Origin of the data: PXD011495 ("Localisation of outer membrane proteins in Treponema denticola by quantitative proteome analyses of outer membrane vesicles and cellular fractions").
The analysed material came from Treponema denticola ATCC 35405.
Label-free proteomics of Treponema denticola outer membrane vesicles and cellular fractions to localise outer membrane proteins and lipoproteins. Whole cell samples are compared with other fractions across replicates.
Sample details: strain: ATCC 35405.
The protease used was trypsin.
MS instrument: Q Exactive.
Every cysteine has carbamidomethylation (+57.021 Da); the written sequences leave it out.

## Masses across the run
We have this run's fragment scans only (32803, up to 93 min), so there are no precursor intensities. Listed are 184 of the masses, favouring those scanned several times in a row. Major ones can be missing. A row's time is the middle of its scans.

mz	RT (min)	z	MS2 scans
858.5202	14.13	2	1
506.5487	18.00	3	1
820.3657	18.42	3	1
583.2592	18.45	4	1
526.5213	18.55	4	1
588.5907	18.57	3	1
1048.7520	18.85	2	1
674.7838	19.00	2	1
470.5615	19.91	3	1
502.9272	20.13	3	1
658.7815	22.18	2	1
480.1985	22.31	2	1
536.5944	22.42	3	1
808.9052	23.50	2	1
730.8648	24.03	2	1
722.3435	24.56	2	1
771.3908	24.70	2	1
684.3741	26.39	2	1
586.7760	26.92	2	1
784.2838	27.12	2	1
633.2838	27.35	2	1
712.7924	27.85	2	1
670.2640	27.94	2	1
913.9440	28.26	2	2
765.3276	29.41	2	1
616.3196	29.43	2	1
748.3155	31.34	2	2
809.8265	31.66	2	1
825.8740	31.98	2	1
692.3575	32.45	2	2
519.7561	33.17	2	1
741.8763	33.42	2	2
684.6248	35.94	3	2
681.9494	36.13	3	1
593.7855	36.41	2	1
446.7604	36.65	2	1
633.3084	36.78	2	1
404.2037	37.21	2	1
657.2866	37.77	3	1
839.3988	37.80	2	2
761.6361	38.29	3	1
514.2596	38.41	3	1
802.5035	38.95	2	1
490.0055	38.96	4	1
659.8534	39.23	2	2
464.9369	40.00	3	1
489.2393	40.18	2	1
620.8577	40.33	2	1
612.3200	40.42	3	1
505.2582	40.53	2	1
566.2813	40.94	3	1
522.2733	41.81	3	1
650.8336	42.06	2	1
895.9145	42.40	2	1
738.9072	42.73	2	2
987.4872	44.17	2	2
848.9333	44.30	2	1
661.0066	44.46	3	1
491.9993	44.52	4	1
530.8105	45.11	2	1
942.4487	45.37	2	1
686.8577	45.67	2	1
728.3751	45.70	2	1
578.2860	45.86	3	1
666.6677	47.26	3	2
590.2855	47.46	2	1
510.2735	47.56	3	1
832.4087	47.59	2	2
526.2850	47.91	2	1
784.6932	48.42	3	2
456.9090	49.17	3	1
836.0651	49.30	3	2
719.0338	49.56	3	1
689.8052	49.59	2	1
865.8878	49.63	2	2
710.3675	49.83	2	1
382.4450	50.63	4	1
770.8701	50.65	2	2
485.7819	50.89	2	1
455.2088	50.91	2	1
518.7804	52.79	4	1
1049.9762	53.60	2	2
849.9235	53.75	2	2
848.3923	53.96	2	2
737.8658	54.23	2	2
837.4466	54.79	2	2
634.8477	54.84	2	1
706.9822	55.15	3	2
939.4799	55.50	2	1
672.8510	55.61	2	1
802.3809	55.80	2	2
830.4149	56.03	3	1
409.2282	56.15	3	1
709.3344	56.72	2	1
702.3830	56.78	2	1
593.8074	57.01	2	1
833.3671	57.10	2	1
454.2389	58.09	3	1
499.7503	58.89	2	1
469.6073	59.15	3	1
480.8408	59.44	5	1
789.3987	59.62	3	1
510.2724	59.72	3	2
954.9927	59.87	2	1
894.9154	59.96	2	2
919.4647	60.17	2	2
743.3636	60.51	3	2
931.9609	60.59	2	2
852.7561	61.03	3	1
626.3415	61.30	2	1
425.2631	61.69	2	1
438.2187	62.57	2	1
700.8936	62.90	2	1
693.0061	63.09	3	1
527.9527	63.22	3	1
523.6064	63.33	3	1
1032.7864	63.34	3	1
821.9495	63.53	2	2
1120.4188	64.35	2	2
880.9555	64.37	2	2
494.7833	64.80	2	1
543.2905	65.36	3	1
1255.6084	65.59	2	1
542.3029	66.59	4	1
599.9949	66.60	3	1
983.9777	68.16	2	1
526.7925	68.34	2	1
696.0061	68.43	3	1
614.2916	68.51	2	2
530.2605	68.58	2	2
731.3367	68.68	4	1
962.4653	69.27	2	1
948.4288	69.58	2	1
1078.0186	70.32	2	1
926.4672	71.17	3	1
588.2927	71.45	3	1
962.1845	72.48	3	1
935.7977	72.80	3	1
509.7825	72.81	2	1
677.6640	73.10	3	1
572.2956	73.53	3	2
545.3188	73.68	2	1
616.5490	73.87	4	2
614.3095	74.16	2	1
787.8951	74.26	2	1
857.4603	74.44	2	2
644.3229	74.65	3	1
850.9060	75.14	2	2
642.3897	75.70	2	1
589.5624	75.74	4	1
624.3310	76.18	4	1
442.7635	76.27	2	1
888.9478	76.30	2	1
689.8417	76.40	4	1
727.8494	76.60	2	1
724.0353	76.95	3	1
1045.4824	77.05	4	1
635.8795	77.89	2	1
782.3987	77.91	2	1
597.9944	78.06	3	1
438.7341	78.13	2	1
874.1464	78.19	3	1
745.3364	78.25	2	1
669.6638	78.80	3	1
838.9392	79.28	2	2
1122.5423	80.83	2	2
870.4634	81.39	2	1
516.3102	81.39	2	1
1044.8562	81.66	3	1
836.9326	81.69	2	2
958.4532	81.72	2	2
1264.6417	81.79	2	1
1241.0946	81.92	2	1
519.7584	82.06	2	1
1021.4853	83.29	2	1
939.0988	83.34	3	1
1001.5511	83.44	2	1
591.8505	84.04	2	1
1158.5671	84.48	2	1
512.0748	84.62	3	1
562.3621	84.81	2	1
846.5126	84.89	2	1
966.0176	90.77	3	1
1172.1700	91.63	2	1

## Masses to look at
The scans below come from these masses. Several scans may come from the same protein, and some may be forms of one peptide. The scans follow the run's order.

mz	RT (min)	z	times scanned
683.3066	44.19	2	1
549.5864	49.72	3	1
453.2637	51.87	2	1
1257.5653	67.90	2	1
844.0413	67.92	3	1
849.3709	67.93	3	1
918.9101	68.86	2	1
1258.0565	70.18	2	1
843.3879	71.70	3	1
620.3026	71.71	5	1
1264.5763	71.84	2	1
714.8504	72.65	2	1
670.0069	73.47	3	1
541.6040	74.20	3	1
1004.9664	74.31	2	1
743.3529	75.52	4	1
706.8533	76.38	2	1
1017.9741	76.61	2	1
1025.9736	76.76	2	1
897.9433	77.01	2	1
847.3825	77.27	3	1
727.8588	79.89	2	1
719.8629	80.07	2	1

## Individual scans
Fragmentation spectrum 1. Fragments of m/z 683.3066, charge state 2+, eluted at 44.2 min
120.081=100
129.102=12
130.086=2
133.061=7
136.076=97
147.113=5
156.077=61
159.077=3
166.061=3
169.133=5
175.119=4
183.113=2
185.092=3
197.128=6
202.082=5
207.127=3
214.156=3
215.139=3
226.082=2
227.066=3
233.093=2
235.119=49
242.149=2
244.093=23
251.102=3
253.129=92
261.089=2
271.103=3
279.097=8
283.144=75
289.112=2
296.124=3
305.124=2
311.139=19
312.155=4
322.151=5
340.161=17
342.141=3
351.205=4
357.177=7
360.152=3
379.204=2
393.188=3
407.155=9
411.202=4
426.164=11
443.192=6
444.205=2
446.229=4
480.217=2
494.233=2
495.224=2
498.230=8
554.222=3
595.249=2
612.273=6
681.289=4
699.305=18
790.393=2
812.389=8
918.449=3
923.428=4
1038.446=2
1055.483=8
Proposed peptides:
#1 FYDQLSNSASPH | 0.99
Source protein: Major outer sheath protein (TDE_0405, F7IWF6)
Peak identities: y1 = 156.077 | y2 = 253.129 | y3 = 340.161 | y4 = 411.202 | y5 = 498.230 | y6 = 612.273 | y7 = 699.305 | y8 = 812.389 | y10 = 1055.483 | b2 = 311.139 | b3 = 426.164 | b4 = 554.222 | y2-H2O = 235.119 | y3-H2O = 322.151 | y4-H2O = 393.188 | y5-H2O = 480.217 | y6-NH3 = 595.249 | y7-H2O = 681.289 | y9-NH3 = 923.428 | y10-NH3 = 1038.446 | a2 = 283.144 | internal SA = 159.077 | internal SP = 185.092 | internal SN = 202.082 | internal QL-CO = 214.156 | internal QL = 242.149 | internal DQ = 244.093 | internal YD-CO = 251.102 | internal SNS-H2O = 271.103 | internal YD = 279.097 | internal SNS = 289.112 | internal DQL = 357.177 | internal SNSA = 360.152 | internal YDQ = 407.155 | internal DQLS = 444.205 | imm. F = 120.081 | imm. Y = 136.076

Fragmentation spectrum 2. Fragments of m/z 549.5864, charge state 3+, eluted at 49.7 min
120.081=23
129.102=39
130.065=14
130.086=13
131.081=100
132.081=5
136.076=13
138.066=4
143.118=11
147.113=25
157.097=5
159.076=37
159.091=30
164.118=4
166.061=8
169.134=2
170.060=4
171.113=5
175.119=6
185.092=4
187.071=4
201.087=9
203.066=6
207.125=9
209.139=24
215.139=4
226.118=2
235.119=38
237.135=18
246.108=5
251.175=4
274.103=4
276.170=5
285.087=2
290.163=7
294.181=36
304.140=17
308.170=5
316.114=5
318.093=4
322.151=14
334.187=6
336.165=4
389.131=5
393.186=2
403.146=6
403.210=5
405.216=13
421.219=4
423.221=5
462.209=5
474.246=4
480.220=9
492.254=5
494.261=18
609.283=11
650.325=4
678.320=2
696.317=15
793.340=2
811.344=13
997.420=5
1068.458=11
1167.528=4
Proposed peptides:
#1 SASPHVAWDSDAEFK | 0.99
Source protein: Major outer sheath protein (TDE_0405, F7IWF6)
Peak identities: y1 = 147.113 | y2 = 294.181 | y3 = 423.221 | y4 = 494.261 | y5 = 609.283 | y6 = 696.317 | y7 = 811.344 | y8 = 997.420 | y9 = 1068.458 | y10 = 1167.528 | b2 = 159.076 | b3 = 246.108 | b5 = 480.220 | b7 = 650.325 | y1-H2O = 129.102 | y1-NH3 = 130.086 | y2-H2O = 276.170 | y3-H2O = 405.216 | y7-H2O = 793.340 | b5-H2O = 462.209 | a2 = 131.081 | internal VA-CO = 143.118 | internal SP-CO = 157.097 | internal VA = 171.113 | internal SP = 185.092 | internal DA = 187.071 | internal AE = 201.087 | internal DS = 203.066 | internal PH-CO = 207.125 | internal HV-CO = 209.139 | internal PH = 235.119 | internal HV = 237.135 | internal SDA = 274.103 | internal SPH-H2O = 304.140 | internal HVA = 308.170 | internal DAE = 316.114 | internal DSD = 318.093 | internal SPH = 322.151 | internal PHV = 334.187 | internal DSDA = 389.131 | internal ASPH = 393.186 | internal SDAE = 403.146 | internal SPHV = 421.219 | imm. F = 120.081 | imm. W = 159.091

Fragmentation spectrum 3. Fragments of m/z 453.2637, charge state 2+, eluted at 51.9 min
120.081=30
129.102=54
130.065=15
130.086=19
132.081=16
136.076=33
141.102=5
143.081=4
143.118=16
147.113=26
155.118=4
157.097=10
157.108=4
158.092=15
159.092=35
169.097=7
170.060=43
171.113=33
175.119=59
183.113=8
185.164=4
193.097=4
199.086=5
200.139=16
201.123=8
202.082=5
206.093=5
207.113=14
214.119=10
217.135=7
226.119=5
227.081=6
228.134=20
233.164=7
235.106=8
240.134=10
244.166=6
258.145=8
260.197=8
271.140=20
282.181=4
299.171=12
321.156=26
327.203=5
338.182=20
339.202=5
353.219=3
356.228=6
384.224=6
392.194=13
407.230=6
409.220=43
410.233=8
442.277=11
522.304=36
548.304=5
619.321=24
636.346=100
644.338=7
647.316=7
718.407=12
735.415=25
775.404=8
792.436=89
Proposed peptides:
#1 LGVNLAYR | 0.99
Source protein: Major outer sheath protein (TDE_0405, F7IWF6)
Peak identities: y1 = 175.119 | y2 = 338.182 | y3 = 409.220 | y4 = 522.304 | y5 = 636.346 | y6 = 735.415 | y7 = 792.436 | b2 = 171.113 | b4 = 384.224 | y1-H2O = 157.108 | y1-NH3 = 158.092 | y2-NH3 = 321.156 | y3-NH3 = 392.194 | y5-NH3 = 619.321 | y7-NH3 = 775.404 | a2 = 143.118 | a4 = 356.228 | internal GV-CO = 129.102 | internal GV = 157.097 | internal NL-CO = 200.139 | internal AY-CO = 207.113 | internal VN = 214.119 | internal NL = 228.134 | internal AY = 235.106 | internal GVN = 271.140 | internal NLA = 299.171 | internal VNL = 327.203 | imm. Y = 136.076

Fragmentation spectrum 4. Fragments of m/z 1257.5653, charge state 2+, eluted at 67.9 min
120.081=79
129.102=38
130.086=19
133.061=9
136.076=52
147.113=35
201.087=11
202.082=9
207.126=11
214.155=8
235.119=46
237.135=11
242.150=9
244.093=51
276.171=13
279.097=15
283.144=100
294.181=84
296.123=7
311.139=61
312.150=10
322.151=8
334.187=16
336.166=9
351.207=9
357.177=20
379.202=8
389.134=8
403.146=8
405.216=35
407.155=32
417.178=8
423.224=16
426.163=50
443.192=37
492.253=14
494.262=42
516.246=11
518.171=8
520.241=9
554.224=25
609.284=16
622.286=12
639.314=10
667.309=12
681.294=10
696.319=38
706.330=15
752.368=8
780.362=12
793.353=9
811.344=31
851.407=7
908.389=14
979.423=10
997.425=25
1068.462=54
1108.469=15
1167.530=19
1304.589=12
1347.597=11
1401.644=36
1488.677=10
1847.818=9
Compared with scan 2, the neutral mass is about 867.38 Da heavier. Recurring here: that scan's y3, y4, y5, y6, y7, y8, y9 and y10. Shifted by that mass: that scan's b5 to 1347.597 (b12 here).
Proposed peptides:
#1 FYDQLSNSASPHVAWDSDAEFK | 0.99
Source protein: Major outer sheath protein (TDE_0405, F7IWF6)
Peak identities: y1 = 147.113 | y2 = 294.181 | y3 = 423.224 | y4 = 494.262 | y5 = 609.284 | y6 = 696.319 | y7 = 811.344 | y8 = 997.425 | y9 = 1068.462 | y10 = 1167.530 | y11 = 1304.589 | y12 = 1401.644 | y13 = 1488.677 | y14^2 = 780.362 | y17 = 1847.818 | b2 = 311.139 | b3 = 426.163 | b4 = 554.224 | b5 = 667.309 | b12 = 1347.597 | y1-H2O = 129.102 | y1-NH3 = 130.086 | y2-H2O = 276.171 | y3-H2O = 405.216 | y8-H2O = 979.423 | a2 = 283.144 | a5 = 639.314 | internal AE = 201.087 | internal SN = 202.082 | internal PH-CO = 207.126 | internal QL-CO = 214.155 | internal PH = 235.119 | internal HV = 237.135 | internal QL = 242.150 | internal DQ = 244.093 | internal YD = 279.097 | internal SPH = 322.151 | internal PHV = 334.187 | internal DQL = 357.177 | internal SDAE = 403.146 | internal YDQ = 407.155 | internal YDQL = 520.241 | internal PHVAWD = 706.330 | imm. F = 120.081 | imm. Y = 136.076

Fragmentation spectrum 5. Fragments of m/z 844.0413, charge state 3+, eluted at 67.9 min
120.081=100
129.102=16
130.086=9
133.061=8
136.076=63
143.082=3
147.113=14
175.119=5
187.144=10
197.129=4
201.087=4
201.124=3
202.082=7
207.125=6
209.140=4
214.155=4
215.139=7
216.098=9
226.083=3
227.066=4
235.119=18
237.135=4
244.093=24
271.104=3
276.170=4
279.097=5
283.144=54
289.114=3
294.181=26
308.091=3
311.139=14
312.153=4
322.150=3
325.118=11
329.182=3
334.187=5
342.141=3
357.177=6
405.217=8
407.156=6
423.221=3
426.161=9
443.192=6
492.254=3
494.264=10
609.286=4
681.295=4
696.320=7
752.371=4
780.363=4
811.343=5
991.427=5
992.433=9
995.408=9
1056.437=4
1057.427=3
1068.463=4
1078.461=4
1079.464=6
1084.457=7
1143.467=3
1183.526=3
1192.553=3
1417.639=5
Relative to scan 4, this peptide measures about 15.99 Da heavier. Shared peaks include scan 4's b3, y1, y2, y3, y4, y5, y6 and y7. Shifted by that mass: scan 4's y9 to 1084.457, y10 to 1183.526, y12 to 1417.639.
Proposed peptides:
#1 FYDQLSNSASPHVAW(ox)DSDAEFK | 0.75
Source protein: Major outer sheath protein (TDE_0405, F7IWF6), if the peptide is right
Peak identities: y1 = 147.113 | y2 = 294.181 | y3 = 423.221 | y4 = 494.264 | y5 = 609.286 | y6 = 696.320 | y7 = 811.343 | y9 = 1084.457 | y10 = 1183.526 | y12 = 1417.639 | b2 = 311.139 | b3 = 426.161 | y1-H2O = 129.102 | y1-NH3 = 130.086 | y2-H2O = 276.170 | y3-H2O = 405.217 | y8-H2O = 995.408 | a2 = 283.144 | internal AE = 201.087 | internal LS = 201.124 | internal SN = 202.082 | internal PH-CO = 207.125 | internal HV-CO = 209.140 | internal DQ-CO = 216.098 | internal PH = 235.119 | internal HV = 237.135 | internal DQ = 244.093 | internal SNS-H2O = 271.104 | internal YD = 279.097 | internal SNS = 289.114 | internal SPH = 322.150 | internal QLS = 329.182 | internal PHV = 334.187 | internal DQL = 357.177 | internal YDQ = 407.156 | imm. F = 120.081 | imm. Y = 136.076

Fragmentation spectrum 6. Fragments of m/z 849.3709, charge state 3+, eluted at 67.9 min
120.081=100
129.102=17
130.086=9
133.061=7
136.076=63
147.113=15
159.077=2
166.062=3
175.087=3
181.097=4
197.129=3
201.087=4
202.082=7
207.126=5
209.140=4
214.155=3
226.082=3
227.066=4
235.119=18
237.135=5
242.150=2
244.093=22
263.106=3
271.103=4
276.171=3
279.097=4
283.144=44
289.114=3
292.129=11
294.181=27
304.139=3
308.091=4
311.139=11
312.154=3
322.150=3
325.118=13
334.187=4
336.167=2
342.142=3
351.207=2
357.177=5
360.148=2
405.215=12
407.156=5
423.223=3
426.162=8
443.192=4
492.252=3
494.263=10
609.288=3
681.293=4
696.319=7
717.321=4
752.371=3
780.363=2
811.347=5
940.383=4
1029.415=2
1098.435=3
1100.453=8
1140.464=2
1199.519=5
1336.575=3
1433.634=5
Relative to scan 4, the neutral mass is about 31.97 Da heavier. Recurring here: that scan's b3, y1, y2, y3, y4, y5, y6 and y7. Shifted by that mass: scan 4's y8 to 1029.415, y9 to 1100.453, y10 to 1199.519, y11 to 1336.575, y12 to 1433.634.
Proposed peptides:
#1 FYDQLSNSASPHVAW(diox)DSDAEFK | 0.90
Source protein: Major outer sheath protein (TDE_0405, F7IWF6)
Peak identities: y1 = 147.113 | y2 = 294.181 | y3 = 423.223 | y4 = 494.263 | y5 = 609.288 | y6 = 696.319 | y7 = 811.347 | y8 = 1029.415 | y9 = 1100.453 | y10 = 1199.519 | y11 = 1336.575 | y12 = 1433.634 | y12^2 = 717.321 | b2 = 311.139 | b3 = 426.162 | y1-H2O = 129.102 | y1-NH3 = 130.086 | y2-H2O = 276.171 | y3-H2O = 405.215 | a2 = 283.144 | internal SA = 159.077 | internal AE = 201.087 | internal SN = 202.082 | internal PH-CO = 207.126 | internal HV-CO = 209.140 | internal QL-CO = 214.155 | internal PH = 235.119 | internal HV = 237.135 | internal QL = 242.150 | internal DQ = 244.093 | internal SNS-H2O = 271.103 | internal YD = 279.097 | internal SNS = 289.114 | internal SPH-H2O = 304.139 | internal SPH = 322.150 | internal PHV = 334.187 | internal DQL = 357.177 | internal SNSA = 360.148 | internal YDQ = 407.156 | imm. F = 120.081 | imm. Y = 136.076

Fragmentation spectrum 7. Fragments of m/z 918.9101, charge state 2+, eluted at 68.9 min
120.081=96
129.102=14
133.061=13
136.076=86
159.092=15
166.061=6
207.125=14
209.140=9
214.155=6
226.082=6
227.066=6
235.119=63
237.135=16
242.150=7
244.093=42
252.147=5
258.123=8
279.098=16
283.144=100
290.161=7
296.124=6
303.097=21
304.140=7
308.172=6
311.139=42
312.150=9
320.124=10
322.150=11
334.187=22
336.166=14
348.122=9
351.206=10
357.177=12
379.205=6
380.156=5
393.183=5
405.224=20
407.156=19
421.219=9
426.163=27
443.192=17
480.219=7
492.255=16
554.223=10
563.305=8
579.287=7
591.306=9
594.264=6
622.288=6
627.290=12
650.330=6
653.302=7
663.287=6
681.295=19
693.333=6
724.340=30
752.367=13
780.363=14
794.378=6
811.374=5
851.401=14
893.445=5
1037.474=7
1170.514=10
Relative to scan 1, the neutral mass is about 471.21 Da heavier. Recurring here: scan 1's b2, b3 and b4. Shifted by that mass: that scan's y1 to 627.290 (y5 here), y2 to 724.340 (y6 here), y3 to 811.374 (y7 here), y7 to 1170.514 (y11 here).
Proposed peptides:
#1 FYDQLSNSASPHVAWD | 0.99
Source protein: Major outer sheath protein (TDE_0405, F7IWF6)
Peak identities: y2 = 320.124 | y5 = 627.290 | y6 = 724.340 | y7 = 811.374 | y11 = 1170.514 | b2 = 311.139 | b3 = 426.163 | b4 = 554.223 | a2 = 283.144 | internal PH-CO = 207.125 | internal HV-CO = 209.140 | internal QL-CO = 214.155 | internal PH = 235.119 | internal HV = 237.135 | internal QL = 242.150 | internal DQ = 244.093 | internal AW = 258.123 | internal YD = 279.098 | internal SPH-H2O = 304.140 | internal HVA = 308.172 | internal SPH = 322.150 | internal PHV = 334.187 | internal DQL = 357.177 | internal PHVA = 405.224 | internal YDQ = 407.156 | internal SPHV = 421.219 | internal PHVAW = 591.306 | imm. F = 120.081 | imm. Y = 136.076 | imm. W = 159.092

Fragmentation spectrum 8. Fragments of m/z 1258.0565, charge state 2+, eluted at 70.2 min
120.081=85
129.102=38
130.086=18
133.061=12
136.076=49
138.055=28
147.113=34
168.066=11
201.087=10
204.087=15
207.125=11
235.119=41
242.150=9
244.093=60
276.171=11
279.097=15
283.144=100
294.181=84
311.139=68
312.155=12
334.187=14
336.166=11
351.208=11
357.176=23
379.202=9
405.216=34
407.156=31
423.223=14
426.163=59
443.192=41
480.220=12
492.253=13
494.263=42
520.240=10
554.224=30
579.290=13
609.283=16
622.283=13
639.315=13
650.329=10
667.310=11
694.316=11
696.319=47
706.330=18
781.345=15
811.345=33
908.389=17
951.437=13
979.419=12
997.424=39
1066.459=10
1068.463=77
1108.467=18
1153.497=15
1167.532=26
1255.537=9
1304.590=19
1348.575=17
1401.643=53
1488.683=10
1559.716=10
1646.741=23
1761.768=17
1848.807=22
Relative to scan 4, this peptide measures about 0.98 Da heavier. The peaks in common include that scan's y6, y7, y8, y9, y10, y11, y12 and y13. Moved by the same mass: that scan's b12 to 1348.575, y17 to 1848.807.
Proposed peptides:
#1 FYDQLSN(deam)SASPHVAWDSDAEFK | 0.99
Source protein: Major outer sheath protein (TDE_0405, F7IWF6)
Peak identities: y1 = 147.113 | y2 = 294.181 | y3 = 423.223 | y4 = 494.263 | y5 = 609.283 | y6 = 696.319 | y7 = 811.345 | y8 = 997.424 | y9 = 1068.463 | y10 = 1167.532 | y11 = 1304.590 | y12 = 1401.643 | y13 = 1488.683 | y14 = 1559.716 | y15 = 1646.741 | y16 = 1761.768 | y17 = 1848.807 | b2 = 311.139 | b3 = 426.163 | b4 = 554.224 | b5 = 667.310 | b12 = 1348.575 | y1-H2O = 129.102 | y1-NH3 = 130.086 | y2-H2O = 276.171 | y3-H2O = 405.216 | y8-H2O = 979.419 | a2 = 283.144 | a5 = 639.315 | internal AE = 201.087 | internal PH-CO = 207.125 | internal PH = 235.119 | internal QL = 242.150 | internal DQ = 244.093 | internal YD = 279.097 | internal PHV = 334.187 | internal DQL = 357.176 | internal YDQ = 407.156 | internal YDQL = 520.240 | internal PHVAWD = 706.330 | imm. F = 120.081 | imm. Y = 136.076

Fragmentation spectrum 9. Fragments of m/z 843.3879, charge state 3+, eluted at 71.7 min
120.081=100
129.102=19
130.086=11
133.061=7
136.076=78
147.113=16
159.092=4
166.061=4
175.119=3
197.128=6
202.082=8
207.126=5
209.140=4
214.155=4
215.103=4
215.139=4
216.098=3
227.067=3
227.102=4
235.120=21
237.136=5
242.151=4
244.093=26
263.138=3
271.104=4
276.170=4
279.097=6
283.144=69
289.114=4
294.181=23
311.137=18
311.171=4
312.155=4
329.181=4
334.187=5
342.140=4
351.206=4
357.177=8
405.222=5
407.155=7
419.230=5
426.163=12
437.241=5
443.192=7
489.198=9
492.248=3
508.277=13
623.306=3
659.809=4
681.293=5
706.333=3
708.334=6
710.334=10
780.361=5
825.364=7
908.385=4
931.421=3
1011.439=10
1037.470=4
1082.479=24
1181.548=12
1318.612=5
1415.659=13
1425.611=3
Against scan 4, this peptide measures about 14.03 Da heavier. Recurring here: that scan's b2, b3, y1 and y2. Moved by the same mass: scan 4's y3 to 437.241, y4 to 508.277, y5 to 623.306, y6 to 710.334, y7 to 825.364.
Proposed peptides:
#1 FYDQLSNSASPHVAWDSDAE(me)FK | 0.90
Source protein: Major outer sheath protein (TDE_0405, F7IWF6)
Peak identities: y1 = 147.113 | y2 = 294.181 | y3 = 437.241 | y4 = 508.277 | y5 = 623.306 | y5^2 = 312.155 | y6 = 710.334 | y7 = 825.364 | y8 = 1011.439 | y9 = 1082.479 | y10 = 1181.548 | y11 = 1318.612 | y11^2 = 659.809 | y12 = 1415.659 | y12^2 = 708.334 | y17^2 = 931.421 | b2 = 311.137 | b3 = 426.163 | y1-H2O = 129.102 | y1-NH3 = 130.086 | y2-H2O = 276.170 | y3-H2O = 419.230 | a2 = 283.144 | internal SN = 202.082 | internal PH-CO = 207.126 | internal HV-CO = 209.140 | internal QL-CO = 214.155 | internal AE(me) = 215.103 | internal DQ-CO = 216.098 | internal PH = 235.120 | internal HV = 237.136 | internal QL = 242.151 | internal DQ = 244.093 | internal SNS-H2O = 271.104 | internal YD = 279.097 | internal SNS = 289.114 | internal QLS-H2O = 311.171 | internal QLS = 329.181 | internal PHV = 334.187 | internal DQL = 357.177 | internal PHVA = 405.222 | internal YDQ = 407.155 | internal PHVAWD = 706.333 | imm. F = 120.081 | imm. Y = 136.076 | imm. W = 159.092

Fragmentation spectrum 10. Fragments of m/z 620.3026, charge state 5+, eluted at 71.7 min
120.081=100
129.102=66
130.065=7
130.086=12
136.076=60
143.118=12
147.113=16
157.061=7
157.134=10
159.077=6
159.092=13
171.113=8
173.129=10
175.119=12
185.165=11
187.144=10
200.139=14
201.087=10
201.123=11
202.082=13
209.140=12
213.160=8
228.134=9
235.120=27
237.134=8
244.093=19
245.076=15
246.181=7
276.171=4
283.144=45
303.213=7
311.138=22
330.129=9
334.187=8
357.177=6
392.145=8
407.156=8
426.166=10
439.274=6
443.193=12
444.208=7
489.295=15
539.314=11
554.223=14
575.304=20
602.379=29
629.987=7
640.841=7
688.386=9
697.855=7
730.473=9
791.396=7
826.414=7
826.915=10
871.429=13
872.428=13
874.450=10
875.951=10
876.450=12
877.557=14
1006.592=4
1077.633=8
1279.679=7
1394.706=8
Against scan 4, the neutral mass is about 583.36 Da heavier. Shared peaks include that scan's b2, b3, b4 and y1. Shifted by that mass: scan 4's y3 to 1006.592 (y7 here), y4 to 1077.633 (y8 here), y6 to 1279.679 (y10 here), y7 to 1394.706 (y11 here).
Proposed peptides:
#1 FYDQLSNSASPHVAWDSDAEFKLWRK | 0.99
Source protein: Major outer sheath protein (TDE_0405, F7IWF6)
Peak identities: y1 = 147.113 | y2 = 303.213 | y3 = 489.295 | y4 = 602.379 | y5 = 730.473 | y6^2 = 439.274 | y7 = 1006.592 | y8 = 1077.633 | y8^2 = 539.314 | y10 = 1279.679 | y11 = 1394.706 | y11^2 = 697.855 | y13^2 = 826.414 | y14^2 = 875.951 | y15^3 = 629.987 | b2 = 311.138 | b3 = 426.166 | b4 = 554.223 | y1-H2O = 129.102 | y1-NH3 = 130.086 | a2 = 283.144 | internal VA-CO = 143.118 | internal SA = 159.077 | internal VA = 171.113 | internal LS-CO = 173.129 | internal AE = 201.087 | internal LS = 201.123 | internal SN = 202.082 | internal HV-CO = 209.140 | internal PH = 235.120 | internal HV = 237.134 | internal DQ = 244.093 | internal FK = 276.171 | internal PHV = 334.187 | internal DQL = 357.177 | internal YDQ = 407.156 | internal DQLS = 444.208 | imm. F = 120.081 | imm. Y = 136.076 | imm. W = 159.092 | y13^2 M+1 = 826.915 | y14^2 M+1 = 876.450
Probably co-isolated: IEGHTYLGIDAIAEEVK, charge 3, m/z 619.99; its peaks: y2 = 246.181 | y5 = 575.304 | y6 = 688.386 | b8 = 871.429 | y8 = 874.450

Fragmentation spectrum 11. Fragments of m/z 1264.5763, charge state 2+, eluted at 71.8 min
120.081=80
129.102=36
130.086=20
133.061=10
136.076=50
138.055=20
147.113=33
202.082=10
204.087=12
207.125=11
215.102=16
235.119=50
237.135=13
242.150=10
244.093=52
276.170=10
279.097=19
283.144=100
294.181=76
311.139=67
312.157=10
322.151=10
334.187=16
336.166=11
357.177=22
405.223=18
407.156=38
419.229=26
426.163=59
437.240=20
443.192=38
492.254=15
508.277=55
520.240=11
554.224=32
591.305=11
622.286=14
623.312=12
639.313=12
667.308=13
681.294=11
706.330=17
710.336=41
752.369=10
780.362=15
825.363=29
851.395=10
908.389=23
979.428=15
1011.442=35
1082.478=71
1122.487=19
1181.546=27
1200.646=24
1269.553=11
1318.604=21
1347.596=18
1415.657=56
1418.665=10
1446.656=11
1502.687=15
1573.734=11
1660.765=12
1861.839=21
Same neutral mass as scan 9, in a different charge state and at about the same time. Recurring here: scan 9's y4, y6, y7, y8, y9, y10, y11 and y12.
Proposed peptides:
#1 FYDQLSNSASPHVAWDSDAE(me)FK | 0.90
Source protein: Major outer sheath protein (TDE_0405, F7IWF6)
Peak identities: y1 = 147.113 | y2 = 294.181 | y3 = 437.240 | y4 = 508.277 | y6 = 710.336 | y7 = 825.363 | y8 = 1011.442 | y9 = 1082.478 | y10 = 1181.546 | y11 = 1318.604 | y12 = 1415.657 | y13 = 1502.687 | y14 = 1573.734 | y15 = 1660.765 | y17 = 1861.839 | b2 = 311.139 | b3 = 426.163 | b4 = 554.224 | b5 = 667.308 | b12 = 1347.596 | b13 = 1446.656 | y1-H2O = 129.102 | y1-NH3 = 130.086 | y2-H2O = 276.170 | y3-H2O = 419.229 | a2 = 283.144 | a5 = 639.313 | a13 = 1418.665 | internal SN = 202.082 | internal PH-CO = 207.125 | internal AE(me) = 215.102 | internal PH = 235.119 | internal HV = 237.135 | internal QL = 242.150 | internal DQ = 244.093 | internal YD = 279.097 | internal SPH = 322.151 | internal PHV = 334.187 | internal DQL = 357.177 | internal PHVA = 405.223 | internal YDQ = 407.156 | internal YDQL = 520.240 | internal PHVAW = 591.305 | internal PHVAWD = 706.330 | imm. F = 120.081 | imm. Y = 136.076

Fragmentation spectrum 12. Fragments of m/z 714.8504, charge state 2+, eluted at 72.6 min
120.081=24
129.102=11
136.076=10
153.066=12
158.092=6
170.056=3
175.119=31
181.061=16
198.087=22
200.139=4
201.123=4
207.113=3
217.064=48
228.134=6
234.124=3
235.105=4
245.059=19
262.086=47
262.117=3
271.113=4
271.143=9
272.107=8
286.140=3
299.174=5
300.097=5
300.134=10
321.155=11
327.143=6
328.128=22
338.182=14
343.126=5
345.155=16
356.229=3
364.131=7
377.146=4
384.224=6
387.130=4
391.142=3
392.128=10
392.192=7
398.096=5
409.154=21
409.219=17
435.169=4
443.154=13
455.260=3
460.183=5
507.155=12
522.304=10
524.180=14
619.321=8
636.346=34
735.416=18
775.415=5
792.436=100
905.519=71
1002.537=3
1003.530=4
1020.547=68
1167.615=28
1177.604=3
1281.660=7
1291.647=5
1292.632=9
Relative to scan 3, the neutral mass is about 523.17 Da heavier. Recurring here: scan 3's y1, y2, y3, y4, y5, y6 and y7.
Proposed peptides:
#1 M(ox)NFDLGVNLAYR | 0.99
Source protein: Major outer sheath protein (TDE_0405, F7IWF6)
Peak identities: y1 = 175.119 | y2 = 338.182 | y3 = 409.219 | y4 = 522.304 | y5 = 636.346 | y6 = 735.416 | y7 = 792.436 | y8 = 905.519 | y9 = 1020.547 | y10 = 1167.615 | y11 = 1281.660 | b2 = 262.086 | b3 = 409.154 | b4 = 524.180 | y1-NH3 = 158.092 | y2-NH3 = 321.155 | y3-NH3 = 392.192 | y5-NH3 = 619.321 | y7-NH3 = 775.415 | y9-H2O = 1002.537 | y9-NH3 = 1003.530 | b2-CH4SO = 198.087 | b2-NH3 = 245.059 | b3-CH4SO = 345.155 | b3-H2O = 391.142 | b3-NH3 = 392.128 | b4-CH4SO = 460.183 | b4-NH3 = 507.155 | internal NL-CO = 200.139 | internal AY-CO = 207.113 | internal NL = 228.134 | internal NF-CO = 234.124 | internal AY = 235.105 | internal NF = 262.117 | internal DLG = 286.140 | internal NLA = 299.174 | internal NFD = 377.146 | internal LGVN = 384.224 | imm. F = 120.081 | imm. Y = 136.076

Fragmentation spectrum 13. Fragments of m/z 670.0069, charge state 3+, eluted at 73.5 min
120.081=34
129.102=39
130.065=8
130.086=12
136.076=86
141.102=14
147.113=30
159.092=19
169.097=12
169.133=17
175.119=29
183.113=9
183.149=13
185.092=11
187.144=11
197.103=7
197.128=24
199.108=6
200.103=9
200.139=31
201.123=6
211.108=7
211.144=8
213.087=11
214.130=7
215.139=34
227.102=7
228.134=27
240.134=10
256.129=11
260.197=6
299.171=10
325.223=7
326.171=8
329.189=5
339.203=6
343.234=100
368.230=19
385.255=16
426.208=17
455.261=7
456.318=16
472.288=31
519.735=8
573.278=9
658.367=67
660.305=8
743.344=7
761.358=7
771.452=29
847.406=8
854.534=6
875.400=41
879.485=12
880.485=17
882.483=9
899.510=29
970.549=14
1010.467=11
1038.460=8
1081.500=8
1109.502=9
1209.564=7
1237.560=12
Proposed peptides:
#1 GRPDFSTNYAQIWSPIR | 0.99
Source protein: Major outer sheath protein (TDE_0405, F7IWF6)
Peak identities: y1 = 175.119 | y3 = 385.255 | y4 = 472.288 | y5 = 658.367 | y6 = 771.452 | y7 = 899.510 | y8 = 970.549 | b2 = 214.130 | b4 = 426.208 | b5 = 573.278 | b6 = 660.305 | b7 = 761.358 | b8 = 875.400 | b9 = 1038.460 | b9^2 = 519.735 | b10 = 1109.502 | b11 = 1237.560 | y3-NH3 = 368.230 | y4-NH3 = 455.261 | y4-NH3^2 = 228.134 | y7-NH3 = 882.483 | b2-NH3 = 197.103 | b7-H2O = 743.344 | a8 = 847.406 | a9 = 1010.467 | a10 = 1081.500 | a11 = 1209.564 | internal PI-CO = 183.149 | internal SP = 185.092 | internal AQ = 200.103 | internal PI = 211.144 | internal PD = 213.087 | imm. F = 120.081 | imm. Y = 136.076 | imm. W = 159.092

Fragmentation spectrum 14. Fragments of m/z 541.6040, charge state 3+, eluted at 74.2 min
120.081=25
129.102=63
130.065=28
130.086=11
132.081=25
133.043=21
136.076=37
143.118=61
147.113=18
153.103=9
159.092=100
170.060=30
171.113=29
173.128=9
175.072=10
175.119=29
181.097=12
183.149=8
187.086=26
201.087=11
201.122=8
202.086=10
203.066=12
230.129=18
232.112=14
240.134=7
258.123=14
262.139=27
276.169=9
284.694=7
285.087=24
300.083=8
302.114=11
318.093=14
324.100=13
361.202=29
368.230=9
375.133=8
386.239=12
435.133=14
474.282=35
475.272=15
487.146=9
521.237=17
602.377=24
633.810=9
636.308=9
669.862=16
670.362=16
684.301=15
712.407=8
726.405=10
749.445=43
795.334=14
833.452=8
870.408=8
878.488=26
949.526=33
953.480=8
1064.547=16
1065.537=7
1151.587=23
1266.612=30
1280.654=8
Proposed peptides:
#1 VAWDSDAEFKLWR | 0.99
Source protein: Major outer sheath protein (TDE_0405, F7IWF6)
Peak identities: y1 = 175.119 | y2 = 361.202 | y3 = 474.282 | y4 = 602.377 | y5 = 749.445 | y6 = 878.488 | y7 = 949.526 | y8 = 1064.547 | y9 = 1151.587 | y10 = 1266.612 | y10^2 = 633.810 | b2 = 171.113 | b2-H2O = 153.103 | a2 = 143.118 | internal DS-CO = 175.072 | internal AE = 201.087 | internal DS = 203.066 | internal AW-CO = 230.129 | internal AW = 258.123 | internal FK = 276.169 | internal DSD-H2O = 300.083 | internal WD = 302.114 | internal DSD = 318.093 | imm. F = 120.081 | imm. W = 159.092

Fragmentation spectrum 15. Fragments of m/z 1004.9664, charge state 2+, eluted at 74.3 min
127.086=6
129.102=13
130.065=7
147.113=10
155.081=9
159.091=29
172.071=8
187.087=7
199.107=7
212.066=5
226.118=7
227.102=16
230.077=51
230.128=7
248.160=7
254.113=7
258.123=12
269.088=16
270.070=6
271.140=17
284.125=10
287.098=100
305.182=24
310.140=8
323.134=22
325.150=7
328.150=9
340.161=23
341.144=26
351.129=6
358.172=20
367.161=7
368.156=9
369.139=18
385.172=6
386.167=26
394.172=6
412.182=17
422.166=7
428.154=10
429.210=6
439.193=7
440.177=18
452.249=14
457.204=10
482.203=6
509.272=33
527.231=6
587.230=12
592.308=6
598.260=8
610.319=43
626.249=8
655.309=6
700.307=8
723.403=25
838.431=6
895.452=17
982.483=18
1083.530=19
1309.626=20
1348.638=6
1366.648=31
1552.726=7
Proposed peptides:
#1 DNGVAWGPETSGDITGFGTK | 0.99
Source protein: Major outer sheath protein (TDE_0405, F7IWF6)
Peak identities: y1 = 147.113 | y2 = 248.160 | y3 = 305.182 | y4 = 452.249 | y5 = 509.272 | y6 = 610.319 | y7 = 723.403 | y8 = 838.431 | y9 = 895.452 | y10 = 982.483 | y11 = 1083.530 | y13 = 1309.626 | y14 = 1366.648 | y15 = 1552.726 | b2 = 230.077 | b3 = 287.098 | b4 = 386.167 | b5 = 457.204 | b7 = 700.307 | y1-H2O = 129.102 | y6-H2O = 592.308 | y14-H2O = 1348.638 | b2-H2O = 212.066 | b3-H2O = 269.088 | b3-NH3 = 270.070 | b4-H2O = 368.156 | b4-NH3 = 369.139 | b5-H2O = 439.193 | b5-NH3 = 440.177 | a4 = 358.172 | a5 = 429.210 | internal GP-CO = 127.086 | internal GP = 155.081 | internal NG = 172.071 | internal PE-CO = 199.107 | internal PE = 227.102 | internal AW-CO = 230.128 | internal AW = 258.123 | internal NGV = 271.140 | internal GPE = 284.125 | internal PET-H2O = 310.140 | internal PET = 328.150 | internal GPET = 385.172 | internal PETSGD = 587.230 | imm. W = 159.091

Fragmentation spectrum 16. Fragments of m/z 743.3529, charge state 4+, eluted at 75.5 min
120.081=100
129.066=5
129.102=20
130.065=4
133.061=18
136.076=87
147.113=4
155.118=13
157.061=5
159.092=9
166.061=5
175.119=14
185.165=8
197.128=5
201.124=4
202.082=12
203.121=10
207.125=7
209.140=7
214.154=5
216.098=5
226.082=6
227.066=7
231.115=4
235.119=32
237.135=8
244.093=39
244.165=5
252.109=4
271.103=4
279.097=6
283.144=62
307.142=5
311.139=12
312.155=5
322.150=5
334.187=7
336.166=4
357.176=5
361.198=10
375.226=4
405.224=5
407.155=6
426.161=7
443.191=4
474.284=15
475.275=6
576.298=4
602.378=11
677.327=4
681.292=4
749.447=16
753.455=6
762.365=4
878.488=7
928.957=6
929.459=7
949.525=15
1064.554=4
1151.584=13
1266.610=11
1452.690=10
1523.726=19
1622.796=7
Proposed peptides:
#1 FYDQLSNSASPHVAWDSDAEFKLWR via the M+1 peak | 0.98
Source protein: Major outer sheath protein (TDE_0405, F7IWF6)
Peak identities: y1 = 175.119 | y2 = 361.198 | y3 = 474.284 | y4 = 602.378 | y5 = 749.447 | y5^2 = 375.226 | y6 = 878.488 | y7 = 949.525 | y8 = 1064.554 | y9 = 1151.584 | y9^2 = 576.298 | y10 = 1266.610 | y11 = 1452.690 | y12 = 1523.726 | y12^2 = 762.365 | y13 = 1622.796 | y15^2 = 928.957 | b2 = 311.139 | b3 = 426.161 | a2 = 283.144 | internal LS = 201.124 | internal SN = 202.082 | internal PH-CO = 207.125 | internal HV-CO = 209.140 | internal DQ-CO = 216.098 | internal PH = 235.119 | internal HV = 237.135 | internal DQ = 244.093 | internal YD = 279.097 | internal SPH = 322.150 | internal PHV = 334.187 | internal DQL = 357.176 | internal PHVA = 405.224 | internal YDQ = 407.155 | imm. F = 120.081 | imm. Y = 136.076 | imm. W = 159.092 | y15^2 M+1 = 929.459

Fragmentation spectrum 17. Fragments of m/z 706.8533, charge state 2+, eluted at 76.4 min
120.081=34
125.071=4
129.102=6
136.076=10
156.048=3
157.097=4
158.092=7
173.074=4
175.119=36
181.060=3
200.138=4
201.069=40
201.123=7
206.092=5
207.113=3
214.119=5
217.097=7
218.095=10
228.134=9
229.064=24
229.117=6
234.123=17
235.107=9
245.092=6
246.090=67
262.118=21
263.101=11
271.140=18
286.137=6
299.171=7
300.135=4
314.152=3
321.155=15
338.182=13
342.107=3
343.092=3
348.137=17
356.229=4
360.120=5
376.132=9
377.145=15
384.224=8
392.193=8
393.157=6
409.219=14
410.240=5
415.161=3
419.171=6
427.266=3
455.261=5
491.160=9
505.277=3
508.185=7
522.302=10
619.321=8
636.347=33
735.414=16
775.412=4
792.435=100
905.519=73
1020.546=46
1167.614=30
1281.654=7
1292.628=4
Relative to scan 12, this peptide measures about 15.99 Da lighter. Recurring here: scan 12's y4, y5, y6, y7, y8, y9, y10 and y11. Moved by the same mass: scan 12's b2 to 246.090, b3 to 393.157, b4 to 508.185.
Proposed peptides:
#1 MNFDLGVNLAYR | 0.99
Source protein: Major outer sheath protein (TDE_0405, F7IWF6)
Peak identities: y1 = 175.119 | y2 = 338.182 | y3 = 409.219 | y4 = 522.302 | y5 = 636.347 | y6 = 735.414 | y7 = 792.435 | y8 = 905.519 | y9 = 1020.546 | y10 = 1167.614 | y11 = 1281.654 | b2 = 246.090 | b3 = 393.157 | b4 = 508.185 | y1-NH3 = 158.092 | y2-NH3 = 321.155 | y3-NH3 = 392.193 | y4-NH3 = 505.277 | y5-NH3 = 619.321 | y7-NH3 = 775.412 | b2-NH3 = 229.064 | b3-NH3 = 376.132 | b4-NH3 = 491.160 | a2 = 218.095 | internal GV-CO = 129.102 | internal GV = 157.097 | internal NL-CO = 200.138 | internal DL-CO = 201.123 | internal AY-CO = 207.113 | internal VN = 214.119 | internal NL = 228.134 | internal DL = 229.117 | internal NF-CO = 234.123 | internal AY = 235.107 | internal NF = 262.118 | internal FD = 263.101 | internal GVN = 271.140 | internal DLG = 286.137 | internal NLA = 299.171 | internal NFD = 377.145 | internal LGVN = 384.224 | imm. F = 120.081 | imm. Y = 136.076

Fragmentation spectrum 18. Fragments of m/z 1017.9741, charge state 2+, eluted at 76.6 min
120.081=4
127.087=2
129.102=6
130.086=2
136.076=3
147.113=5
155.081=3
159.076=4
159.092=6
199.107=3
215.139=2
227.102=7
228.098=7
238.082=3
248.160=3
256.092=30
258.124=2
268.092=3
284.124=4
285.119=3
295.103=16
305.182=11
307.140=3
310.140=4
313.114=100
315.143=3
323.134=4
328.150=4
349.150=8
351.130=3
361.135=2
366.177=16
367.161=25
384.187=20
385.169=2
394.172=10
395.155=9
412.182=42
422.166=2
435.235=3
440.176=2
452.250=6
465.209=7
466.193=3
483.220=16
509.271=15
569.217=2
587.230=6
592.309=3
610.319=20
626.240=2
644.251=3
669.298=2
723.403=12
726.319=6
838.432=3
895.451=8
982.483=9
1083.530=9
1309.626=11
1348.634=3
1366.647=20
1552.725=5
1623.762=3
Relative to scan 15, this peptide measures about 26.02 Da heavier. The peaks in common include scan 15's y7, y8, y9, y10, y11, y13, y14 and y15. Moved by the same mass: that scan's b2 to 256.092, b3 to 313.114, b4 to 412.182, b5 to 483.220, b7 to 726.319.
Proposed peptides:
#1 (+26)-DNGVAWGPETSGDITGFGTK | 0.75
Source protein: Major outer sheath protein (TDE_0405, F7IWF6), if the peptide is right
Peak identities: y1 = 147.113 | y2 = 248.160 | y3 = 305.182 | y4 = 452.250 | y5 = 509.271 | y6 = 610.319 | y7 = 723.403 | y8 = 838.432 | y9 = 895.451 | y10 = 982.483 | y11 = 1083.530 | y13 = 1309.626 | y14 = 1366.647 | y15 = 1552.725 | y16 = 1623.762 | b2 = 256.092 | b3 = 313.114 | b4 = 412.182 | b5 = 483.220 | b6 = 669.298 | b7 = 726.319 | y1-H2O = 129.102 | y1-NH3 = 130.086 | y6-H2O = 592.309 | y14-H2O = 1348.634 | b2-H2O = 238.082 | b3-H2O = 295.103 | b4-H2O = 394.172 | b4-NH3 = 395.155 | b5-H2O = 465.209 | b5-NH3 = 466.193 | a2 = 228.098 | a3 = 285.119 | a4 = 384.187 | internal GP-CO = 127.087 | internal GP = 155.081 | internal TG = 159.076 | internal PE-CO = 199.107 | internal IT = 215.139 | internal PE = 227.102 | internal AW = 258.124 | internal GPE = 284.124 | internal PET-H2O = 310.140 | internal AWG = 315.143 | internal PET = 328.150 | internal TSGD = 361.135 | internal GPET = 385.169 | internal PETSGD = 587.230 | imm. F = 120.081 | imm. W = 159.092

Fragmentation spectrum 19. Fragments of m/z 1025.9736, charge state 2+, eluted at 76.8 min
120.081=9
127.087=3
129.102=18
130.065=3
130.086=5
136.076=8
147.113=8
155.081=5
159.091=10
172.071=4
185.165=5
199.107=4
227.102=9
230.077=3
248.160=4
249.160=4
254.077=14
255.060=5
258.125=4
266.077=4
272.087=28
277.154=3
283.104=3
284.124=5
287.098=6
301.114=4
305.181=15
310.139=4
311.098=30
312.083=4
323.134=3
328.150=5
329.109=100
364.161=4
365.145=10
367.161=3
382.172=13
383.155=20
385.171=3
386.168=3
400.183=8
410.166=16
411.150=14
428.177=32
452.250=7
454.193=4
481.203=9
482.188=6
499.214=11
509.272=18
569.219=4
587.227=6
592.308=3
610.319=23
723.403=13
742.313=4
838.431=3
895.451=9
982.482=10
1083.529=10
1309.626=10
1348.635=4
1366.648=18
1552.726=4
Proposed peptides:
#1 (ac)-DNGVAWGPETSGDITGFGTK | 0.40
Source protein: Major outer sheath protein (TDE_0405, F7IWF6), if the peptide is right
Peak identities: y1 = 147.113 | y2 = 248.160 | y3 = 305.181 | y4 = 452.250 | y5 = 509.272 | y6 = 610.319 | y7 = 723.403 | y8 = 838.431 | y9 = 895.451 | y10 = 982.482 | y11 = 1083.529 | y13 = 1309.626 | y14 = 1366.648 | y15 = 1552.726 | b2 = 272.087 | b3 = 329.109 | b4 = 428.177 | b5 = 499.214 | b7 = 742.313 | y1-H2O = 129.102 | y1-NH3 = 130.086 | y6-H2O = 592.308 | y14-H2O = 1348.635 | b2-H2O = 254.077 | b2-NH3 = 255.060 | b3-H2O = 311.098 | b3-NH3 = 312.083 | b4-H2O = 410.166 | b4-NH3 = 411.150 | b5-H2O = 481.203 | b5-NH3 = 482.188 | a3 = 301.114 | a4 = 400.183 | internal GP-CO = 127.087 | internal GP = 155.081 | internal NG = 172.071 | internal PE-CO = 199.107 | internal PE = 227.102 | internal AW = 258.125 | internal GPE = 284.124 | internal PET-H2O = 310.139 | internal PET = 328.150 | internal GPET = 385.171 | internal PETSGD = 587.227 | imm. F = 120.081 | imm. W = 159.091

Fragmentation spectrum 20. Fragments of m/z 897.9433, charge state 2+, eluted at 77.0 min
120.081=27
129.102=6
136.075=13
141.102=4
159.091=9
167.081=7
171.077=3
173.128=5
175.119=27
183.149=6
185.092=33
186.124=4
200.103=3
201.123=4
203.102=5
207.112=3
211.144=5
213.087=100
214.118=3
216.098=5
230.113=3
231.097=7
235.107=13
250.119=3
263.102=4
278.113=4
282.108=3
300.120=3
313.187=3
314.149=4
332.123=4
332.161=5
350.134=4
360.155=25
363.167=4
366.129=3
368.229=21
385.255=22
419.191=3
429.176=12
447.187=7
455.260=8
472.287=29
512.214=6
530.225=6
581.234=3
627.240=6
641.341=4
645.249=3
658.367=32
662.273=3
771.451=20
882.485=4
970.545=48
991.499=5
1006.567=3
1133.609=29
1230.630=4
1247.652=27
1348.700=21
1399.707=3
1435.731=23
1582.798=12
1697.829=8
Compared with scan 13, the neutral mass is about 213.13 Da lighter. Shared peaks include scan 13's y1, y3, y4, y5, y6 and y8. Moved by the same mass: that scan's b4 to 213.087 (b2 here), b5 to 360.155 (b3 here), b6 to 447.187 (b4 here), b8 to 662.273 (b6 here).
Proposed peptides:
#1 PDFSTNYAQIWSPIR | 0.99
Source protein: Major outer sheath protein (TDE_0405, F7IWF6)
Peak identities: y1 = 175.119 | y3 = 385.255 | y4 = 472.287 | y5 = 658.367 | y6 = 771.451 | y8 = 970.545 | y9 = 1133.609 | y10 = 1247.652 | y11 = 1348.700 | y12 = 1435.731 | y13 = 1582.798 | y14 = 1697.829 | b2 = 213.087 | b3 = 360.155 | b4 = 447.187 | b6 = 662.273 | y3-NH3 = 368.229 | y4-NH3 = 455.260 | y5-NH3 = 641.341 | y7-NH3 = 882.485 | y10-NH3 = 1230.630 | b4-H2O = 429.176 | b5-H2O = 530.225 | b6-NH3 = 645.249 | a2 = 185.092 | a3 = 332.161 | a4 = 419.191 | internal PI-CO = 183.149 | internal AQ = 200.103 | internal FS-CO = 207.112 | internal PI = 211.144 | internal TN = 216.098 | internal FS = 235.107 | internal NY-CO = 250.119 | internal DF = 263.102 | internal NY = 278.113 | internal AQI = 313.187 | internal DFS-H2O = 332.123 | internal DFS = 350.134 | internal YAQ = 363.167 | imm. F = 120.081 | imm. Y = 136.075 | imm. W = 159.091

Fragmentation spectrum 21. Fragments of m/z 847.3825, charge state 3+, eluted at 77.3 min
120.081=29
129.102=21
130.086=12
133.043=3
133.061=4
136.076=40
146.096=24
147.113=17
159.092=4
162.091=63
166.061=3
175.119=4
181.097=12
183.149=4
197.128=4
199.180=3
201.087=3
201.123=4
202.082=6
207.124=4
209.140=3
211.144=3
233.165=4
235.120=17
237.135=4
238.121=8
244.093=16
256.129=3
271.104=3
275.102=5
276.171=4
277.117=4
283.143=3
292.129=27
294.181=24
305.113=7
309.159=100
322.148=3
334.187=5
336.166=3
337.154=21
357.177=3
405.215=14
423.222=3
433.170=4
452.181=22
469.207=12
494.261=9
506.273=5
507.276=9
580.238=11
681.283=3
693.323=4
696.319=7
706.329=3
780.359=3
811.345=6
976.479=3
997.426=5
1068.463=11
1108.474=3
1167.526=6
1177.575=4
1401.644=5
Relative to scan 4, the neutral mass is about 26.01 Da heavier. The peaks in common include scan 4's y3, y4, y6, y7, y8, y9, y10 and y12. Moved by the same mass: scan 4's b2 to 337.154, b3 to 452.181, b4 to 580.238, b5 to 693.323.
Proposed peptides:
#1 (+26)-FYDQLSNSASPHVAWDSDAEFK | 0.90
Source protein: Major outer sheath protein (TDE_0405, F7IWF6)
Peak identities: y1 = 147.113 | y2 = 294.181 | y3 = 423.222 | y4 = 494.261 | y6 = 696.319 | y7 = 811.345 | y8 = 997.426 | y9 = 1068.463 | y10 = 1167.526 | y12 = 1401.644 | b2 = 337.154 | b3 = 452.181 | b4 = 580.238 | b5 = 693.323 | b6 = 780.359 | y1-H2O = 129.102 | y1-NH3 = 130.086 | y2-H2O = 276.171 | y3-H2O = 405.215 | a1 = 146.096 | a2 = 309.159 | internal AE = 201.087 | internal LS = 201.123 | internal SN = 202.082 | internal PH-CO = 207.124 | internal HV-CO = 209.140 | internal PH = 235.120 | internal HV = 237.135 | internal DQ = 244.093 | internal ASP = 256.129 | internal EF = 277.117 | internal SPH = 322.148 | internal PHV = 334.187 | internal DQL = 357.177 | internal PHVAWD = 706.329 | imm. F = 120.081 | imm. Y = 136.076 | imm. W = 159.092

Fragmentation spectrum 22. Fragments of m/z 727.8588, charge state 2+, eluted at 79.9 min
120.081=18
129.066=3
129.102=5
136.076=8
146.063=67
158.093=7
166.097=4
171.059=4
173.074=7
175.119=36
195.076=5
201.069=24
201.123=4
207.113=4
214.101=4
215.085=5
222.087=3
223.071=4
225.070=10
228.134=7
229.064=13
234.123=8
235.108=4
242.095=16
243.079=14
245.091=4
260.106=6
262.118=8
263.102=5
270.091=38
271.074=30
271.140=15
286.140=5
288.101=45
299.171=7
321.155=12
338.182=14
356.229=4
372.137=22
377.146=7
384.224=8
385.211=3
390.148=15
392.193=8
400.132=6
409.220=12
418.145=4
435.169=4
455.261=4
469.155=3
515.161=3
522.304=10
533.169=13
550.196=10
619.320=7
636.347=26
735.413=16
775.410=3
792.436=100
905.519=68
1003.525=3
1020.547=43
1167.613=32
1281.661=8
Relative to scan 12, this peptide measures about 26.02 Da heavier. Recurring here: scan 12's y4, y5, y6, y7, y8, y9, y10 and y11. Shifted by that mass: scan 12's b2 to 288.101, b3 to 435.169, b4 to 550.196.
Proposed peptides:
#1 (+26)-M(ox)NFDLGVNLAYR | 0.85
Source protein: Major outer sheath protein (TDE_0405, F7IWF6)
Peak identities: y1 = 175.119 | y2 = 338.182 | y3 = 409.220 | y4 = 522.304 | y5 = 636.347 | y6 = 735.413 | y7 = 792.436 | y8 = 905.519 | y9 = 1020.547 | y10 = 1167.613 | y11 = 1281.661 | b2 = 288.101 | b3 = 435.169 | b4 = 550.196 | y1-NH3 = 158.093 | y2-NH3 = 321.155 | y3-NH3 = 392.193 | y5-NH3 = 619.320 | y7-NH3 = 775.410 | y9-NH3 = 1003.525 | b2-H2O = 270.091 | b2-NH3 = 271.074 | b3-NH3 = 418.145 | b4-NH3 = 533.169 | a1 = 146.063 | a2 = 260.106 | internal AY-CO = 207.113 | internal NL = 228.134 | internal NF-CO = 234.123 | internal AY = 235.108 | internal NF = 262.118 | internal FD = 263.102 | internal GVN = 271.140 | internal DLG = 286.140 | internal NLA = 299.171 | internal NFD = 377.146 | internal LGVN = 384.224 | imm. F = 120.081 | imm. Y = 136.076

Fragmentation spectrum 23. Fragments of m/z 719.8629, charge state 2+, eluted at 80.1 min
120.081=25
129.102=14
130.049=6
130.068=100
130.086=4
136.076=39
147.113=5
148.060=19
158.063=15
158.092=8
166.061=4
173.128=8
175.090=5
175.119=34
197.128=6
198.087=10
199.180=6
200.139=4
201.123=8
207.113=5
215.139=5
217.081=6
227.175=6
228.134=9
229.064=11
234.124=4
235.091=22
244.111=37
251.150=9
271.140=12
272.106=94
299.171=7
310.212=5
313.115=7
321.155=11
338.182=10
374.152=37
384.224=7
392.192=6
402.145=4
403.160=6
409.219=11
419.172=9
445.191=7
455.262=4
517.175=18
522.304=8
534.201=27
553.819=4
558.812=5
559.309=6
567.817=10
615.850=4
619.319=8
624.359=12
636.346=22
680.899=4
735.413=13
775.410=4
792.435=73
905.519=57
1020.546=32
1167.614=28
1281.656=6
Against scan 22, this peptide measures about 15.99 Da lighter. Shared peaks include scan 22's y4, y5, y6, y7, y8, y9, y10 and y11. Moved by the same mass: scan 22's b2 to 272.106, b3 to 419.172, b4 to 534.201.
Proposed peptides:
#1 (+26)-MNFDLGVNLAYR | 0.90
Source protein: Major outer sheath protein (TDE_0405, F7IWF6)
Peak identities: y1 = 175.119 | y2 = 338.182 | y3 = 409.219 | y4 = 522.304 | y5 = 636.346 | y6 = 735.413 | y7 = 792.435 | y8 = 905.519 | y9 = 1020.546 | y10 = 1167.614 | y11 = 1281.656 | b1 = 158.063 | b2 = 272.106 | b3 = 419.172 | b4 = 534.201 | y1-NH3 = 158.092 | y2-NH3 = 321.155 | y3-NH3 = 392.192 | y5-NH3 = 619.319 | y7-NH3 = 775.410 | b3-NH3 = 402.145 | b4-NH3 = 517.175 | a1 = 130.068 | a2 = 244.111 | internal NL-CO = 200.139 | internal NL = 228.134 | internal GVN = 271.140 | internal NLA = 299.171 | internal LGVN = 384.224 | imm. F = 120.081 | imm. Y = 136.076

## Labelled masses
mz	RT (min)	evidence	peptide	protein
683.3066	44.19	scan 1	FYDQLSNSASPH	Major outer sheath protein (F7IWF6)
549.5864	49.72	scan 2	SASPHVAWDSDAEFK	Major outer sheath protein (F7IWF6)
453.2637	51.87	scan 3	LGVNLAYR	Major outer sheath protein (F7IWF6)
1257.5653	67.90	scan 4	FYDQLSNSASPHVAWDSDAEFK	Major outer sheath protein (F7IWF6)
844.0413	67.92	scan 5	FYDQLSNSASPHVAW(ox)DSDAEFK (uncertain)	Major outer sheath protein (F7IWF6), if the peptide is right
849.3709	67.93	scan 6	FYDQLSNSASPHVAW(diox)DSDAEFK	Major outer sheath protein (F7IWF6)
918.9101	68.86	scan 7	FYDQLSNSASPHVAWD	Major outer sheath protein (F7IWF6)
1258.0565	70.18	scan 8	FYDQLSN(deam)SASPHVAWDSDAEFK	Major outer sheath protein (F7IWF6)
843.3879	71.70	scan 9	FYDQLSNSASPHVAWDSDAE(me)FK	Major outer sheath protein (F7IWF6)
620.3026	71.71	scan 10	FYDQLSNSASPHVAWDSDAEFKLWRK	Major outer sheath protein (F7IWF6)
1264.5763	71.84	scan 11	FYDQLSNSASPHVAWDSDAE(me)FK	Major outer sheath protein (F7IWF6)
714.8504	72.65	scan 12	M(ox)NFDLGVNLAYR	Major outer sheath protein (F7IWF6)
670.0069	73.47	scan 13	GRPDFSTNYAQIWSPIR	Major outer sheath protein (F7IWF6)
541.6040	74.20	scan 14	VAWDSDAEFKLWR	Major outer sheath protein (F7IWF6)
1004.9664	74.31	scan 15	DNGVAWGPETSGDITGFGTK	Major outer sheath protein (F7IWF6)
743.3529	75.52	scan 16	FYDQLSNSASPHVAWDSDAEFKLWR via the M+1 peak	Major outer sheath protein (F7IWF6)
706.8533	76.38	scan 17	MNFDLGVNLAYR	Major outer sheath protein (F7IWF6)
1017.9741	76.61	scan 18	(+26)-DNGVAWGPETSGDITGFGTK (uncertain)	Major outer sheath protein (F7IWF6), if the peptide is right
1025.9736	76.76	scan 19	(ac)-DNGVAWGPETSGDITGFGTK (only a guess)	Major outer sheath protein (F7IWF6), if the peptide is right
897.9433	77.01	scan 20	PDFSTNYAQIWSPIR	Major outer sheath protein (F7IWF6)
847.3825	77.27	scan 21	(+26)-FYDQLSNSASPHVAWDSDAEFK	Major outer sheath protein (F7IWF6)
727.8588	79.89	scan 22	(+26)-M(ox)NFDLGVNLAYR	Major outer sheath protein (F7IWF6)
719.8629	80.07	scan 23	(+26)-MNFDLGVNLAYR	Major outer sheath protein (F7IWF6)

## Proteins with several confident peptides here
- Scans 1, 2, 3, 4, 6, 7, 8, 9, 10, 11, 12, 13, 14, 15, 16, 17, 20, 21, 22 and 23: 12 peptides of Major outer sheath protein (TDE_0405, F7IWF6). These scans cover residues 77-114 and 134-170 of its 543 residues. Scans 5, 18 and 19 may belong here too.